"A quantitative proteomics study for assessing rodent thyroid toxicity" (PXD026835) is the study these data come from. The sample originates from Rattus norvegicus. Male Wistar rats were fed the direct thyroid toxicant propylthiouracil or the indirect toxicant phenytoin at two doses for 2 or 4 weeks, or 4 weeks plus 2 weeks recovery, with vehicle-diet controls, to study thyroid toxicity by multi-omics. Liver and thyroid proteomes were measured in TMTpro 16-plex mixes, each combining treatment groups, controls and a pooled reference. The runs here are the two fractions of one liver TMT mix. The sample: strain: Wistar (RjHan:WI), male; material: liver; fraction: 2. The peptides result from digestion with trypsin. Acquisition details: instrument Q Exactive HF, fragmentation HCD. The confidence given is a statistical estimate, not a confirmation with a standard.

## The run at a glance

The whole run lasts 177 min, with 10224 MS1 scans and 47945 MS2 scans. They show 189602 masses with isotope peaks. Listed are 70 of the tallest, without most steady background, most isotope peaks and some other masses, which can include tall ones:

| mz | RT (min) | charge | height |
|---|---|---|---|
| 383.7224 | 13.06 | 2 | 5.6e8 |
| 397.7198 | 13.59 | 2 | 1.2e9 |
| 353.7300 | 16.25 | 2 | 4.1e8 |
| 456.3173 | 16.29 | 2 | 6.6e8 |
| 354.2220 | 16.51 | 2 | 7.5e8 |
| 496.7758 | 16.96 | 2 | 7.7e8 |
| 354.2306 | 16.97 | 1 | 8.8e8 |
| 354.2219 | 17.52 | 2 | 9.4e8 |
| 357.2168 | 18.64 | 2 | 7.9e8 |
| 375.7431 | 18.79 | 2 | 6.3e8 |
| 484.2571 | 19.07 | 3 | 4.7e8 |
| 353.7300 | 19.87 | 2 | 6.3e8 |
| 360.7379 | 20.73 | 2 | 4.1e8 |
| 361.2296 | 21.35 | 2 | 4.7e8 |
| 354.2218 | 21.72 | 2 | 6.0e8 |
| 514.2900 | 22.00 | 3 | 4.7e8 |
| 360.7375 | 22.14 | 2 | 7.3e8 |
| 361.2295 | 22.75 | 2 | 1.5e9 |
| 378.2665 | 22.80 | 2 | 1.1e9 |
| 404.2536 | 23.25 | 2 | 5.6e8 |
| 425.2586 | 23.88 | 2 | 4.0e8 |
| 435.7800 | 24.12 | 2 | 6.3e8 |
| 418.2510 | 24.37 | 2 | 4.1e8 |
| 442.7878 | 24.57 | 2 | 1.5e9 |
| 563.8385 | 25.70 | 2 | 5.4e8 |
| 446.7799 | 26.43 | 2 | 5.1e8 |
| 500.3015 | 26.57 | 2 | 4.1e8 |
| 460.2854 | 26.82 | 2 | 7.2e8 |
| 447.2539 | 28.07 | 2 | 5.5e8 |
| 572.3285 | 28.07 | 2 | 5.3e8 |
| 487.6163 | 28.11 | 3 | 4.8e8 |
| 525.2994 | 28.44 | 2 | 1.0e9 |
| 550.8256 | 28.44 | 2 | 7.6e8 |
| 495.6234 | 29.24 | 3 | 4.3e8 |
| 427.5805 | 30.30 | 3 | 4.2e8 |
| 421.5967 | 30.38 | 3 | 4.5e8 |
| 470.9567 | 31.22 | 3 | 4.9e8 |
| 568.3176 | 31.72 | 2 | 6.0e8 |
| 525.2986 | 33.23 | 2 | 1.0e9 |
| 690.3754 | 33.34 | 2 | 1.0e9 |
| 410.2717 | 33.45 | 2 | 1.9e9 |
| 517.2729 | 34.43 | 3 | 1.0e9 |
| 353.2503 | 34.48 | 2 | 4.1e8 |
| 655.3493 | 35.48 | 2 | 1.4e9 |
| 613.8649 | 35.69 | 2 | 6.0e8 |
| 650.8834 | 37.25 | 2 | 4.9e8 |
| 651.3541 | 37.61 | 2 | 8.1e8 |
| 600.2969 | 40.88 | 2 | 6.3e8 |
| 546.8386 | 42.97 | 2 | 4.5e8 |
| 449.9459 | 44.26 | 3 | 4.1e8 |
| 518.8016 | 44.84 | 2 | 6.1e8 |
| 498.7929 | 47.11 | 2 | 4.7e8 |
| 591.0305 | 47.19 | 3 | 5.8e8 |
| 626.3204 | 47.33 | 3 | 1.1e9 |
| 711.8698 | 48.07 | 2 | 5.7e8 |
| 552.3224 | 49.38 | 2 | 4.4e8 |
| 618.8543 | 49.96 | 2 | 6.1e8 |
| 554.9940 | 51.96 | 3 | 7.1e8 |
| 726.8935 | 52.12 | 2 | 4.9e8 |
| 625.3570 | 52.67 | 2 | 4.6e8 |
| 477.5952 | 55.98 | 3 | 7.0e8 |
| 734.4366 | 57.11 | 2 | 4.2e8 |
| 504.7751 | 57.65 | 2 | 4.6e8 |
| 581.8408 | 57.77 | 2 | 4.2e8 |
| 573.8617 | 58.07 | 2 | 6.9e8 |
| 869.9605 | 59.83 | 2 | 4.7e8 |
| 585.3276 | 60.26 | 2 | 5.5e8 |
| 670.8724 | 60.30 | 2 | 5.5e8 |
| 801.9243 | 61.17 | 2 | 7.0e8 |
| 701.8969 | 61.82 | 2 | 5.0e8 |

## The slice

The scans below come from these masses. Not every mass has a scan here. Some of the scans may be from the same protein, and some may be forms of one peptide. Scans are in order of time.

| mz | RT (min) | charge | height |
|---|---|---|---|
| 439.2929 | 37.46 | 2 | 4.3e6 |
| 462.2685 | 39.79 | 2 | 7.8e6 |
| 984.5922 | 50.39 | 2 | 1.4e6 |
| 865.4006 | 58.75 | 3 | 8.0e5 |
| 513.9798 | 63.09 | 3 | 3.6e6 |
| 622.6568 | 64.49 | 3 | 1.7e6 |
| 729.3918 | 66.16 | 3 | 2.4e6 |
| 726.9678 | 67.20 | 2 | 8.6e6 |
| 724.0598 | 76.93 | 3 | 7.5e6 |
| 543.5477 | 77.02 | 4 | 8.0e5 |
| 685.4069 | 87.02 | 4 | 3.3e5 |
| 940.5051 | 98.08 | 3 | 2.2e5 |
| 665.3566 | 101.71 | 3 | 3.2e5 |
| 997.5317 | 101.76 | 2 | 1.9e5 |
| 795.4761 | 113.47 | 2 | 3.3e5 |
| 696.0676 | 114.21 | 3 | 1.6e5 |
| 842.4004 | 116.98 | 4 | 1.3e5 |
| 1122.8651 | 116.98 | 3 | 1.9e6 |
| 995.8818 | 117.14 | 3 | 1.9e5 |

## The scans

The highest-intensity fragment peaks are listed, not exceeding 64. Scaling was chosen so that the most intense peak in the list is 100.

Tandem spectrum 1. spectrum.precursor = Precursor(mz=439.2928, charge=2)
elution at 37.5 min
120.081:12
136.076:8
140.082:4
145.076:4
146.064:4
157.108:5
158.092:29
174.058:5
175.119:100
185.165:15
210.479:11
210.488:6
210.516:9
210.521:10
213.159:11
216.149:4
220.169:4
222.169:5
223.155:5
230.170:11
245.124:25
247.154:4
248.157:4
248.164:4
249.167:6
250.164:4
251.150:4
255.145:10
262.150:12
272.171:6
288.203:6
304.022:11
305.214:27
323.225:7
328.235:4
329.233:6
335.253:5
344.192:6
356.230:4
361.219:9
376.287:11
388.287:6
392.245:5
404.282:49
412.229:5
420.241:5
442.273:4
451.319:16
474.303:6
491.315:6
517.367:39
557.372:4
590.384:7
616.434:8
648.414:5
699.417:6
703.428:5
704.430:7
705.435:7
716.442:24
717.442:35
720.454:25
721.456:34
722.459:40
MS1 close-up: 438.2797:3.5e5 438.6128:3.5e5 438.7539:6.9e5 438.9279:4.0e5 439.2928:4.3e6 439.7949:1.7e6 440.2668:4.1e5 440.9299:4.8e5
Top hit: unassigned

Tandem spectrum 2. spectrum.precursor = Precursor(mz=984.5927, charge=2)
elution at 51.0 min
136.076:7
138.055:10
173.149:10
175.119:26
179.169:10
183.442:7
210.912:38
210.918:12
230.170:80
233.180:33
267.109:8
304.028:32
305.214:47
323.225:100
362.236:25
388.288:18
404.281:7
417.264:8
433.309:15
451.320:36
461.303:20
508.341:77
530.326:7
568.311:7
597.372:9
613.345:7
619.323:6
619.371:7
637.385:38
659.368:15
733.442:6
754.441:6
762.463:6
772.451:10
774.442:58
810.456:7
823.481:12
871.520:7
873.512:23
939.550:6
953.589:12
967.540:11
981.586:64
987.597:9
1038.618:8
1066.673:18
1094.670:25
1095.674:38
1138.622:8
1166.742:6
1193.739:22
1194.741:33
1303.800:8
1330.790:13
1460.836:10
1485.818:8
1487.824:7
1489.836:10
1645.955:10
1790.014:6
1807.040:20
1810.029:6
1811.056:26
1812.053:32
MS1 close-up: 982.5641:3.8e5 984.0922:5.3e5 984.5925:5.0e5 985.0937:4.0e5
Top hit: [TMTpro]-K[TMTpro]EDLVLPEFLR selected as M+1
Probability: 25%
Competing matches: none
Peak labels:
- 175.119: y1
- 305.214: whole tag
- 417.264: y3-H2O
- 597.372: b5^2+
- 873.512: y7
- 953.589: a3
- 981.586: b3
- 1066.673: a4
- 1094.670: b4
- 1095.674: b4 M+1
- 1193.739: b5
- 1194.741: b5 M+1

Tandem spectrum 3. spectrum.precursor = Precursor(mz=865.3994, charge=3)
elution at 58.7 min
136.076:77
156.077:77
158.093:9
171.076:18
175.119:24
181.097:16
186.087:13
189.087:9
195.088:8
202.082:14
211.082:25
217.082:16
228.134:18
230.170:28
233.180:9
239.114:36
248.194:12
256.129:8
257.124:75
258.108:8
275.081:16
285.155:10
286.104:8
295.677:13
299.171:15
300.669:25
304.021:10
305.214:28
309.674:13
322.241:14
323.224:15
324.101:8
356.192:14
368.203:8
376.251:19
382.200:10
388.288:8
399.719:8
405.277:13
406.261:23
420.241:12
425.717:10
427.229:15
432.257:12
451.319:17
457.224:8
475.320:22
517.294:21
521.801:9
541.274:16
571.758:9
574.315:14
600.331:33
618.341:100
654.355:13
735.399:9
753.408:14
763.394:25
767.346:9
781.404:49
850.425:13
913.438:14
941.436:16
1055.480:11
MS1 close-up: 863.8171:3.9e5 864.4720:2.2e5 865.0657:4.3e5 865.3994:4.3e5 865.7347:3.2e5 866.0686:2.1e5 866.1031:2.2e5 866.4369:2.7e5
Top hit: [TMTpro]-M[Oxidation]ETYC[Carbamidomethyl]NSGSTDTSSVINAVTH
Probability: 70%
Competing matches: none
Peak labels:
- 136.076: immonium Y
- 156.077: y1
- 239.114: y2-H2O
- 257.124: y2
- 285.155: NAV internal
- 299.171: INA internal
- 305.214: whole tag
- 356.192: y3
- 427.229: y4
- 517.294: b2-CH4SO
- 541.274: y5
- 618.341: b3-CH4SO
- 654.355: y6
- 781.404: b4-CH4SO
- 941.436: b5-CH4SO
- 1055.480: b6-CH4SO

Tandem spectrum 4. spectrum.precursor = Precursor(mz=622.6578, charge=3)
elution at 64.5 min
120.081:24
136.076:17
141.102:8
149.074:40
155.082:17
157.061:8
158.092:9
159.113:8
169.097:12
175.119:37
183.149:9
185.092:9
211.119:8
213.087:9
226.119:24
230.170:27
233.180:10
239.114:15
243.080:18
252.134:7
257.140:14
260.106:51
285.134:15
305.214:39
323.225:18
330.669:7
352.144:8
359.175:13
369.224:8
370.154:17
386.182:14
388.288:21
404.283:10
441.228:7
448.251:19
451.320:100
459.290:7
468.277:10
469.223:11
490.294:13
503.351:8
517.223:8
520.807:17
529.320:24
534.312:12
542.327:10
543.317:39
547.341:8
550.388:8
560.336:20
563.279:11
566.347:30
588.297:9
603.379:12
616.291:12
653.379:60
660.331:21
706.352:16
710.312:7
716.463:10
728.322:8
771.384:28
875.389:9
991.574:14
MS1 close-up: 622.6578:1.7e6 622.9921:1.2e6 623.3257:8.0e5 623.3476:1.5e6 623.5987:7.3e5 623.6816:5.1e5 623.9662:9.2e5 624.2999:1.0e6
Top hit: MQVMTHFPGAISDK[TMTpro]
Probability: 99%
Competing matches: none
Peak labels:
- 120.081: immonium F
- 226.119: PGA internal
- 243.080: b2-NH3
- 260.106: b2
- 305.214: whole tag
- 352.144: MTH-H2O internal
- 359.175: b3
- 370.154: MTH internal
- 386.182: THF internal
- 451.320: y1
- 469.223: VMTH internal
- 517.223: MTHF internal
- 566.347: y2
- 653.379: y3
- 710.312: b6-H2O
- 728.322: b6
- 875.389: b7
- 991.574: y7

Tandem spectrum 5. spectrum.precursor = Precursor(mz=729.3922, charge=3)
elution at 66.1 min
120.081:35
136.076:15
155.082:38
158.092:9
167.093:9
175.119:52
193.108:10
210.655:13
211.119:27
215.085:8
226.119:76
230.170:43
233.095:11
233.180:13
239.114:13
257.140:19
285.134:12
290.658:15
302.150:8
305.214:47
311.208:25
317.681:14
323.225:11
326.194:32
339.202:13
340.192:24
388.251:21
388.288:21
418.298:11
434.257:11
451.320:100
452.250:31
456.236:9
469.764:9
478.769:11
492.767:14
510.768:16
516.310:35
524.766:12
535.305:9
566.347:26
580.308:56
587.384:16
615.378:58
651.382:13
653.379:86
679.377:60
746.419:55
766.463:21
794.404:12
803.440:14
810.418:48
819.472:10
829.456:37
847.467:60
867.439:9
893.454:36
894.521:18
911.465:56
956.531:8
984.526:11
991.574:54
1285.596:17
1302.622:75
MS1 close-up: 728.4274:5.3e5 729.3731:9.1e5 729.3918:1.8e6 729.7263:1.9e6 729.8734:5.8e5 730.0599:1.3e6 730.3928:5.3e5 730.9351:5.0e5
Against scan 4, the neutral mass is about 320.20 Da heavier. The peaks in common include that scan's y1, y2, y3 and y7. Shifted by that mass: scan 4's b2 to 580.308, b3 to 679.377.
Top hit: [TMTpro]-M[Oxidation]QVMTHFPGAISDK[TMTpro]
Probability: 99%
Competing matches: none
Peak labels:
- 120.081: immonium F
- 226.119: PGA internal
- 302.150: FPG internal
- 305.214: whole tag
- 339.202: PGAI internal
- 451.320: y1
- 452.250: b1
- 516.310: b2-CH4SO
- 524.766: b6^2+
- 566.347: y2
- 580.308: b2
- 615.378: b3-CH4SO
- 651.382: a3
- 653.379: y3
- 679.377: b3
- 746.419: b4-CH4SO
- 766.463: y4
- 810.418: b4
- 847.467: b5-CH4SO
- 893.454: b5-H2O
- 894.521: y6
- 911.465: b5
- 984.526: b6-CH4SO
- 991.574: y7

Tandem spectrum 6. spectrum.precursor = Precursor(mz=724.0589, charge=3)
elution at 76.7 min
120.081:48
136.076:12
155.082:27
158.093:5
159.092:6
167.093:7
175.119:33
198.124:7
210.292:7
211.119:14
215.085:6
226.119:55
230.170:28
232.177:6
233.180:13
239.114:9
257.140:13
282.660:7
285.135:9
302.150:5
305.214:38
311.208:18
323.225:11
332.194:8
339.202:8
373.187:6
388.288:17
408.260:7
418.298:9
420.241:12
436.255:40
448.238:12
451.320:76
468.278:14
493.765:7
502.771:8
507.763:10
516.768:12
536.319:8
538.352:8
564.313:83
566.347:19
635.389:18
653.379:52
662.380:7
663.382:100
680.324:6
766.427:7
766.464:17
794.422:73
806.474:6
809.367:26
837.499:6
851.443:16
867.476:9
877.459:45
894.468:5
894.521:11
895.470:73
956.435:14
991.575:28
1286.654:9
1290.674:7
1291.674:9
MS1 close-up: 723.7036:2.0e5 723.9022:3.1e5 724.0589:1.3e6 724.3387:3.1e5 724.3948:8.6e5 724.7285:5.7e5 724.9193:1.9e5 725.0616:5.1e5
Compared with scan 4, the neutral mass is about 304.20 Da heavier. The peaks in common include scan 4's y1, y2, y3 and y7. Moved by the same mass: that scan's b2 to 564.313, b3 to 663.382.
Top hit: [TMTpro]-MQVMTHFPGAISDK[TMTpro]
Probability: 99%
Competing matches: none
Peak labels:
- 120.081: immonium F
- 155.082: PG internal
- 211.119: TH-CO internal
- 226.119: PGA internal
- 239.114: TH internal
- 257.140: HF-CO internal
- 285.135: HF internal
- 302.150: FPG internal
- 305.214: whole tag
- 339.202: PGAI internal
- 373.187: FPGA internal
- 408.260: a1
- 436.255: b1
- 451.320: y1
- 507.763: b6-H2O^2+
- 516.768: b6^2+
- 536.319: a2
- 564.313: b2
- 566.347: y2
- 635.389: a3
- 653.379: y3
- 663.382: b3
- 766.427: a4
- 766.464: y4
- 794.422: b4
- 837.499: y5
- 867.476: a5
- 877.459: b5-H2O
- 894.521: y6
- 895.470: b5
- 991.575: y7

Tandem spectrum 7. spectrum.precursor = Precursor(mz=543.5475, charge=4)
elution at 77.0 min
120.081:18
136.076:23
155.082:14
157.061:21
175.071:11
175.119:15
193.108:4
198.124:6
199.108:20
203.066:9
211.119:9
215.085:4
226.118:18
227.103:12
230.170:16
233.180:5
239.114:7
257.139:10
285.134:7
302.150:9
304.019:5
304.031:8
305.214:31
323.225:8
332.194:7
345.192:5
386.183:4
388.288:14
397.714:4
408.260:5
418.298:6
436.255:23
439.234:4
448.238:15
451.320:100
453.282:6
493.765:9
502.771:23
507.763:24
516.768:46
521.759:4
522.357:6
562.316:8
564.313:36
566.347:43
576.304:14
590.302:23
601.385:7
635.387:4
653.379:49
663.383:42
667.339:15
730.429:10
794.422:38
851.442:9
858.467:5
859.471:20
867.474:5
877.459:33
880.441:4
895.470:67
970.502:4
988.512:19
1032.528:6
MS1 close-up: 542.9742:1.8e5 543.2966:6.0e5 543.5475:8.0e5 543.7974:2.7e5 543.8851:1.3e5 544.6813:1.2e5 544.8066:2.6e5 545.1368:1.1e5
Top hit: [TMTpro]-MQVMTHFPGAISDK[TMTpro] selected as M+1
Probability: 99%
Competing matches: none
Peak labels:
- 120.081: immonium F
- 155.082: PG internal
- 175.071: SD-CO internal
- 203.066: SD internal
- 211.119: TH-CO internal
- 226.118: PGA internal
- 239.114: TH internal
- 257.139: HF-CO internal
- 285.134: HF internal
- 302.150: FPG internal
- 305.214: whole tag
- 386.183: THF internal
- 408.260: a1
- 436.255: b1
- 451.320: y1
- 507.763: b6-H2O^2+
- 516.768: b6^2+
- 564.313: b2
- 566.347: y2
- 590.302: b7^2+
- 635.387: a3
- 653.379: y3
- 663.383: b3
- 667.339: b9^2+
- 794.422: b4
- 867.474: a5
- 877.459: b5-H2O
- 895.470: b5
- 1032.528: b6

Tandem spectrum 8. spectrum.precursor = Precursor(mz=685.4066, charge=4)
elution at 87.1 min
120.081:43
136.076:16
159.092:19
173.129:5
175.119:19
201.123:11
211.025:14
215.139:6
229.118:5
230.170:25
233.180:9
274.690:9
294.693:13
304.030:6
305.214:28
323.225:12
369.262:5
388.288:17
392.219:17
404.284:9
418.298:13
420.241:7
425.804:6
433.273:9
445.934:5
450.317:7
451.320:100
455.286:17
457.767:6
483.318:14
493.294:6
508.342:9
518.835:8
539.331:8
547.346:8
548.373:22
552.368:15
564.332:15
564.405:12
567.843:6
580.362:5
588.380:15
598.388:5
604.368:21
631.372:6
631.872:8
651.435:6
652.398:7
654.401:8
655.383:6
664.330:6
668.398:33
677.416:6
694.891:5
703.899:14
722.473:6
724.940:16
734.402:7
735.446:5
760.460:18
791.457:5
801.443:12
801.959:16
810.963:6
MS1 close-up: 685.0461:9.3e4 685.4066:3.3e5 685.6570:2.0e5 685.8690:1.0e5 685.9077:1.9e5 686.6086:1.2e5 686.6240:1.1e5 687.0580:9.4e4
Top hit: [TMTpro]-K[TMTpro]LDAGNQLALIEEFHK[TMTpro]
Probability: 99%
Competing matches: none
Peak labels:
- 120.081: immonium F
- 294.693: y2^2+
- 305.214: whole tag
- 369.262: b1^2+
- 425.804: b2^2+
- 451.320: y1
- 483.318: b3^2+
- 518.835: b4^2+
- 547.346: b5^2+
- 588.380: y2
- 604.368: b6^2+
- 668.398: b7^2+
- 724.940: b8^2+
- 735.446: y3
- 760.460: b9^2+

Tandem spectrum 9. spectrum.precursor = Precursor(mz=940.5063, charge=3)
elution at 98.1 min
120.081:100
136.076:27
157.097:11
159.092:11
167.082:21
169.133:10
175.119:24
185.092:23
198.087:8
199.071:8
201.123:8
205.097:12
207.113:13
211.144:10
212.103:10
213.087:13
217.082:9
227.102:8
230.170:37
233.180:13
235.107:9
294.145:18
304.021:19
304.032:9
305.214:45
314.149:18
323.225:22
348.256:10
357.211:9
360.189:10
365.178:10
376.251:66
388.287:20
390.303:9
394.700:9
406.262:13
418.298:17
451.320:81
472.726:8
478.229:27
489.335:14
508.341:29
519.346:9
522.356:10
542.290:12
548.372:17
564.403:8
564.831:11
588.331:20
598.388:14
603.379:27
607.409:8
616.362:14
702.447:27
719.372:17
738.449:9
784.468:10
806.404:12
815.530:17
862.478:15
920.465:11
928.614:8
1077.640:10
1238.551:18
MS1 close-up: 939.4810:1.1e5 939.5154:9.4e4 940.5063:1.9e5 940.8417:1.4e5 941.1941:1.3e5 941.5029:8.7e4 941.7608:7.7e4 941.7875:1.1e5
Top hit: not identified

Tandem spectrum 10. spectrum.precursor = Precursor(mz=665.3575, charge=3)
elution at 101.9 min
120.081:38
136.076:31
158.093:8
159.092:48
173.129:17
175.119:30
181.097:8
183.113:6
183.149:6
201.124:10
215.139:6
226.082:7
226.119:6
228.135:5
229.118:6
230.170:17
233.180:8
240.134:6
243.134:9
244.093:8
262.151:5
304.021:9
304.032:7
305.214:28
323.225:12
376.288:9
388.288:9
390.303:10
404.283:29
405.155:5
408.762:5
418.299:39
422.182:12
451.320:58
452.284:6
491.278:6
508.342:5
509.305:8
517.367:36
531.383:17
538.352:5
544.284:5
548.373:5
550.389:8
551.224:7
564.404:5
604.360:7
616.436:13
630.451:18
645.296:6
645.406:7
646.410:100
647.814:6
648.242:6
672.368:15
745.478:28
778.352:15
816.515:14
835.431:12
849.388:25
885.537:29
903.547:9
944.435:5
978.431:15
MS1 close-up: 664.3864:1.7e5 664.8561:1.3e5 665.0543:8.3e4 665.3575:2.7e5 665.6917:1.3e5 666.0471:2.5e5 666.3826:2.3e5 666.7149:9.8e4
Top hit: [TMTpro]-ILDVASLEALNEC[Carbamidomethyl]SR
Probability: 99%
Competing matches: none
Peak labels:
- 158.093: y1-NH3
- 175.119: y1
- 262.151: y2
- 305.214: whole tag
- 390.303: a1
- 405.155: y3-NH3
- 418.299: b1
- 422.182: y3
- 531.383: b2
- 551.224: y4
- 646.410: b3
- 648.242: y5-NH3
- 745.478: b4
- 778.352: y6
- 816.515: b5
- 849.388: y7
- 885.537: b6-H2O
- 903.547: b6
- 978.431: y8

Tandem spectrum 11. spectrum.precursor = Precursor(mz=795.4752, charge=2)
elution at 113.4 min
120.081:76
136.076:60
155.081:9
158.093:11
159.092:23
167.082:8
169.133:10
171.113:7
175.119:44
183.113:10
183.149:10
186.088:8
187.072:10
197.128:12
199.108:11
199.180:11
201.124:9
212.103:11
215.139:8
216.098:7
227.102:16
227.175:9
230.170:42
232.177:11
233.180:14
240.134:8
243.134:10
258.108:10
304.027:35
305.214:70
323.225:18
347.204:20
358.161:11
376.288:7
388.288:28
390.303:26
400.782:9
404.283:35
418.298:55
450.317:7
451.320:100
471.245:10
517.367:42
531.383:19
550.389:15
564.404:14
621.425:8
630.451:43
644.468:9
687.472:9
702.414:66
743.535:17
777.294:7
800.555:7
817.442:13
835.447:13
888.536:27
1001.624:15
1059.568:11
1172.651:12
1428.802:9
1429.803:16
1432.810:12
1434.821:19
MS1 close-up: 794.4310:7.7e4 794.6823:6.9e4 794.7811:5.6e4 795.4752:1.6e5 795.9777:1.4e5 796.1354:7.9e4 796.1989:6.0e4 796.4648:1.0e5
Top hit: [TMTpro]-IIIEDLLEATR
Probability: 99%
Competing matches: none
Peak labels:
- 158.093: y1-NH3
- 175.119: y1
- 305.214: whole tag
- 347.204: y3
- 358.161: IED internal
- 390.303: a1
- 418.298: b1
- 471.245: IIED internal
- 531.383: b2
- 644.468: b3
- 702.414: y6
- 817.442: y7
- 888.536: b5
- 1001.624: b6
- 1059.568: y9
- 1172.651: y10

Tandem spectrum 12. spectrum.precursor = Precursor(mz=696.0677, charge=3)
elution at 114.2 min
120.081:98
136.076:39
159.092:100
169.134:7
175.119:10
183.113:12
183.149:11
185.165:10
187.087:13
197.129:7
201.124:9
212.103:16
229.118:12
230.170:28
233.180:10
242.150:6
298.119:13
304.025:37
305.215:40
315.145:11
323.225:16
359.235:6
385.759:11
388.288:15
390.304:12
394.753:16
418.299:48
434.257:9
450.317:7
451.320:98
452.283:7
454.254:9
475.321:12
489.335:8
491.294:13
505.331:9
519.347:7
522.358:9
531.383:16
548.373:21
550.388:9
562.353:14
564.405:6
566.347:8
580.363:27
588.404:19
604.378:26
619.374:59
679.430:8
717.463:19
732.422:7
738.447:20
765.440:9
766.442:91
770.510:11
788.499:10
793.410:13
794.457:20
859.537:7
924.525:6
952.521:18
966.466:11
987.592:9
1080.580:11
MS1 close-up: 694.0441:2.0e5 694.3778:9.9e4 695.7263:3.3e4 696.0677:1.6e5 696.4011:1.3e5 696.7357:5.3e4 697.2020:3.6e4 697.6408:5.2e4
Top hit: [TMTpro]-LSNFWQLVVDEK[TMTpro]
Probability: 98%
Competing matches: none
Peak labels:
- 120.081: immonium F
- 159.092: immonium W
- 242.150: QL internal
- 305.215: whole tag
- 315.145: WQ internal
- 390.304: a1
- 418.299: b1
- 451.320: y1
- 505.331: b2
- 562.353: y2-H2O
- 580.363: y2
- 619.374: b3
- 738.447: a4
- 766.442: b4
- 794.457: y4
- 924.525: a5
- 952.521: b5
- 1080.580: b6

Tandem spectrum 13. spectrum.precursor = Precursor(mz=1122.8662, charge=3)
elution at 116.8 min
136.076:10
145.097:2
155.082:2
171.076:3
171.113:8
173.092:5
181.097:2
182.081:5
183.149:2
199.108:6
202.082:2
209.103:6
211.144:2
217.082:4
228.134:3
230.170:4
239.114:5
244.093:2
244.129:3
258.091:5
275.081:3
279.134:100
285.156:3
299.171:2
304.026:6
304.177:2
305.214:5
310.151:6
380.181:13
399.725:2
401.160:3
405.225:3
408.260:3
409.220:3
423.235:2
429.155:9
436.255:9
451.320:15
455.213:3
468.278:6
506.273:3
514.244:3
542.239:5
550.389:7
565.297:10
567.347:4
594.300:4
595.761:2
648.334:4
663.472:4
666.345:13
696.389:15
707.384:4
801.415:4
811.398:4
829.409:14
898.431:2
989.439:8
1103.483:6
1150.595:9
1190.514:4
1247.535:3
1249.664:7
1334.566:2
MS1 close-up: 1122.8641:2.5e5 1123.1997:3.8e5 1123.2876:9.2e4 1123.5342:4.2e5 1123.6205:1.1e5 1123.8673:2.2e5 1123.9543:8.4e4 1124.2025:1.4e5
Top hit: [TMTpro]-METYC[Carbamidomethyl]NSGSTDTSSVINAVTHALTAATPY
Probability: 90%
Competing matches: none
Peak labels:
- 136.076: immonium Y
- 145.097: TA-CO internal
- 155.082: TA-H2O internal
- 171.113: AV internal
- 173.092: TA internal
- 181.097: TP-H2O internal
- 182.081: y1
- 199.108: TP internal
- 202.082: NS internal
- 209.103: HA internal
- 217.082: TD internal
- 228.134: IN internal
- 239.114: TH internal
- 244.129: TAA internal
- 275.081: C[Carbamidomethyl]N internal
- 279.134: y2
- 285.156: NAV internal
- 299.171: INA internal
- 305.214: whole tag
- 310.151: THA internal
- 380.181: y3
- 408.260: a1
- 409.220: AVTH internal
- 423.235: THAL internal
- 436.255: b1
- 565.297: b2
- 648.334: b3-H2O
- 666.345: b3
- 801.415: a4
- 811.398: b4-H2O
- 829.409: b4
- 989.439: b5
- 1103.483: b6
- 1190.514: b7
- 1247.535: b8
- 1334.566: b9

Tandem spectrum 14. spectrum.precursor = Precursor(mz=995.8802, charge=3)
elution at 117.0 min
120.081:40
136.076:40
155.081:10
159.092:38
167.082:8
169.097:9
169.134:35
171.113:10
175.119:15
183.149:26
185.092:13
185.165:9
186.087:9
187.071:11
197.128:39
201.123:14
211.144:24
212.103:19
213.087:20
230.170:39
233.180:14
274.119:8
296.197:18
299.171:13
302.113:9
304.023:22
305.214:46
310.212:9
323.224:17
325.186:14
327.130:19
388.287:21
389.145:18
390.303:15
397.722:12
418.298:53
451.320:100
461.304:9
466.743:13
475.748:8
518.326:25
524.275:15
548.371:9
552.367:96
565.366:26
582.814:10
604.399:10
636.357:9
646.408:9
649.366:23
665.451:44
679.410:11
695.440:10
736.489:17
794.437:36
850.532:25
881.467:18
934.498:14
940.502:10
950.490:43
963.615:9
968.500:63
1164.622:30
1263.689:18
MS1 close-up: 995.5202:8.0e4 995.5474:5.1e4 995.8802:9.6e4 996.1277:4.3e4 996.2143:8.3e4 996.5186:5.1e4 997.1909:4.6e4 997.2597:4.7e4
Top hit: [TMTpro]-LFNDSSPVVLGESWDALNAITK[TMTpro] selected as M+1
Probability: 99%
Competing matches: none
Peak labels:
- 120.081: immonium F
- 159.092: immonium W
- 167.082: SP-H2O internal
- 169.134: PV-CO internal
- 171.113: LG internal
- 185.092: SP internal
- 186.087: NA internal
- 187.071: GE internal
- 197.128: PV internal
- 274.119: SW internal
- 296.197: PVV internal
- 299.171: ALN internal
- 302.113: WD internal
- 305.214: whole tag
- 389.145: SWD internal
- 390.303: a1
- 418.298: b1
- 451.320: y1
- 552.367: y2
- 565.366: b2
- 665.451: y3
- 679.410: b3
- 736.489: y4
- 794.437: b4
- 850.532: y5
- 881.467: b5
- 940.502: a6
- 950.490: b6-H2O
- 963.615: y6
- 968.500: b6
- 1164.622: b8
- 1263.689: b9

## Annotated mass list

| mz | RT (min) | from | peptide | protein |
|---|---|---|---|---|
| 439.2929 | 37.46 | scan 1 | no label | - |
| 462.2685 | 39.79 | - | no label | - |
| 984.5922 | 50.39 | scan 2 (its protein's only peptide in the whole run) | [TMTpro]-K[TMTpro]EDLVLPEFLR selected as M+1 (only a guess) | Rgs12, if the peptide is right (rests on one peptide) |
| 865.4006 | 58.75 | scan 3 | [TMTpro]-M[Oxidation]ETYC[Carbamidomethyl]NSGSTDTSSVINAVTH (uncertain) | Bdh1, if the peptide is right |
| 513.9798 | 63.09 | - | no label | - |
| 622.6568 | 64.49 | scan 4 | MQVMTHFPGAISDK[TMTpro] | Bdh1 |
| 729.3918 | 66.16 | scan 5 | [TMTpro]-M[Oxidation]QVMTHFPGAISDK[TMTpro] | Bdh1 |
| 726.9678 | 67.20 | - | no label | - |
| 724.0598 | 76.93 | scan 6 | [TMTpro]-MQVMTHFPGAISDK[TMTpro] | Bdh1 |
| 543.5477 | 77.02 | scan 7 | [TMTpro]-MQVMTHFPGAISDK[TMTpro] selected as M+1 | Bdh1 |
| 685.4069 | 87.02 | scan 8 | [TMTpro]-K[TMTpro]LDAGNQLALIEEFHK[TMTpro] | Gcn1 |
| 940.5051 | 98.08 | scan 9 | no label | - |
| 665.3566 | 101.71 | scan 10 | [TMTpro]-ILDVASLEALNEC[Carbamidomethyl]SR | Gcn1 |
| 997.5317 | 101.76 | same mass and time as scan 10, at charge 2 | [TMTpro]-ILDVASLEALNEC[Carbamidomethyl]SR | Gcn1 |
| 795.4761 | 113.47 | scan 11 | [TMTpro]-IIIEDLLEATR | Gcn1 |
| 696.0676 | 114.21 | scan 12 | [TMTpro]-LSNFWQLVVDEK[TMTpro] | Gcn1 |
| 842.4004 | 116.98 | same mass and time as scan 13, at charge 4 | [TMTpro]-METYC[Carbamidomethyl]NSGSTDTSSVINAVTHALTAATPY | Bdh1 |
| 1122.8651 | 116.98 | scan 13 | [TMTpro]-METYC[Carbamidomethyl]NSGSTDTSSVINAVTHALTAATPY | Bdh1 |
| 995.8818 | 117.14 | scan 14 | [TMTpro]-LFNDSSPVVLGESWDALNAITK[TMTpro] selected as M+1 | Gcn1 |

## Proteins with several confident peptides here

- Scans 4, 5, 6, 7 and 13: 2 peptides of D-beta-hydroxybutyrate dehydrogenase, mitochondrial (Bdh1, P29147). These scans cover residues 284-312 and 326-339 of its 343 residues. Scan 3 may belong here too.
- Scans 8, 10, 11, 12 and 14: 5 peptides of Stalled ribosome sensor GCN1 (Gcn1, F1LRI5). These scans cover residues 510-521, 2151-2161, 2200-2237 and 2635-2649 of its 2671 residues.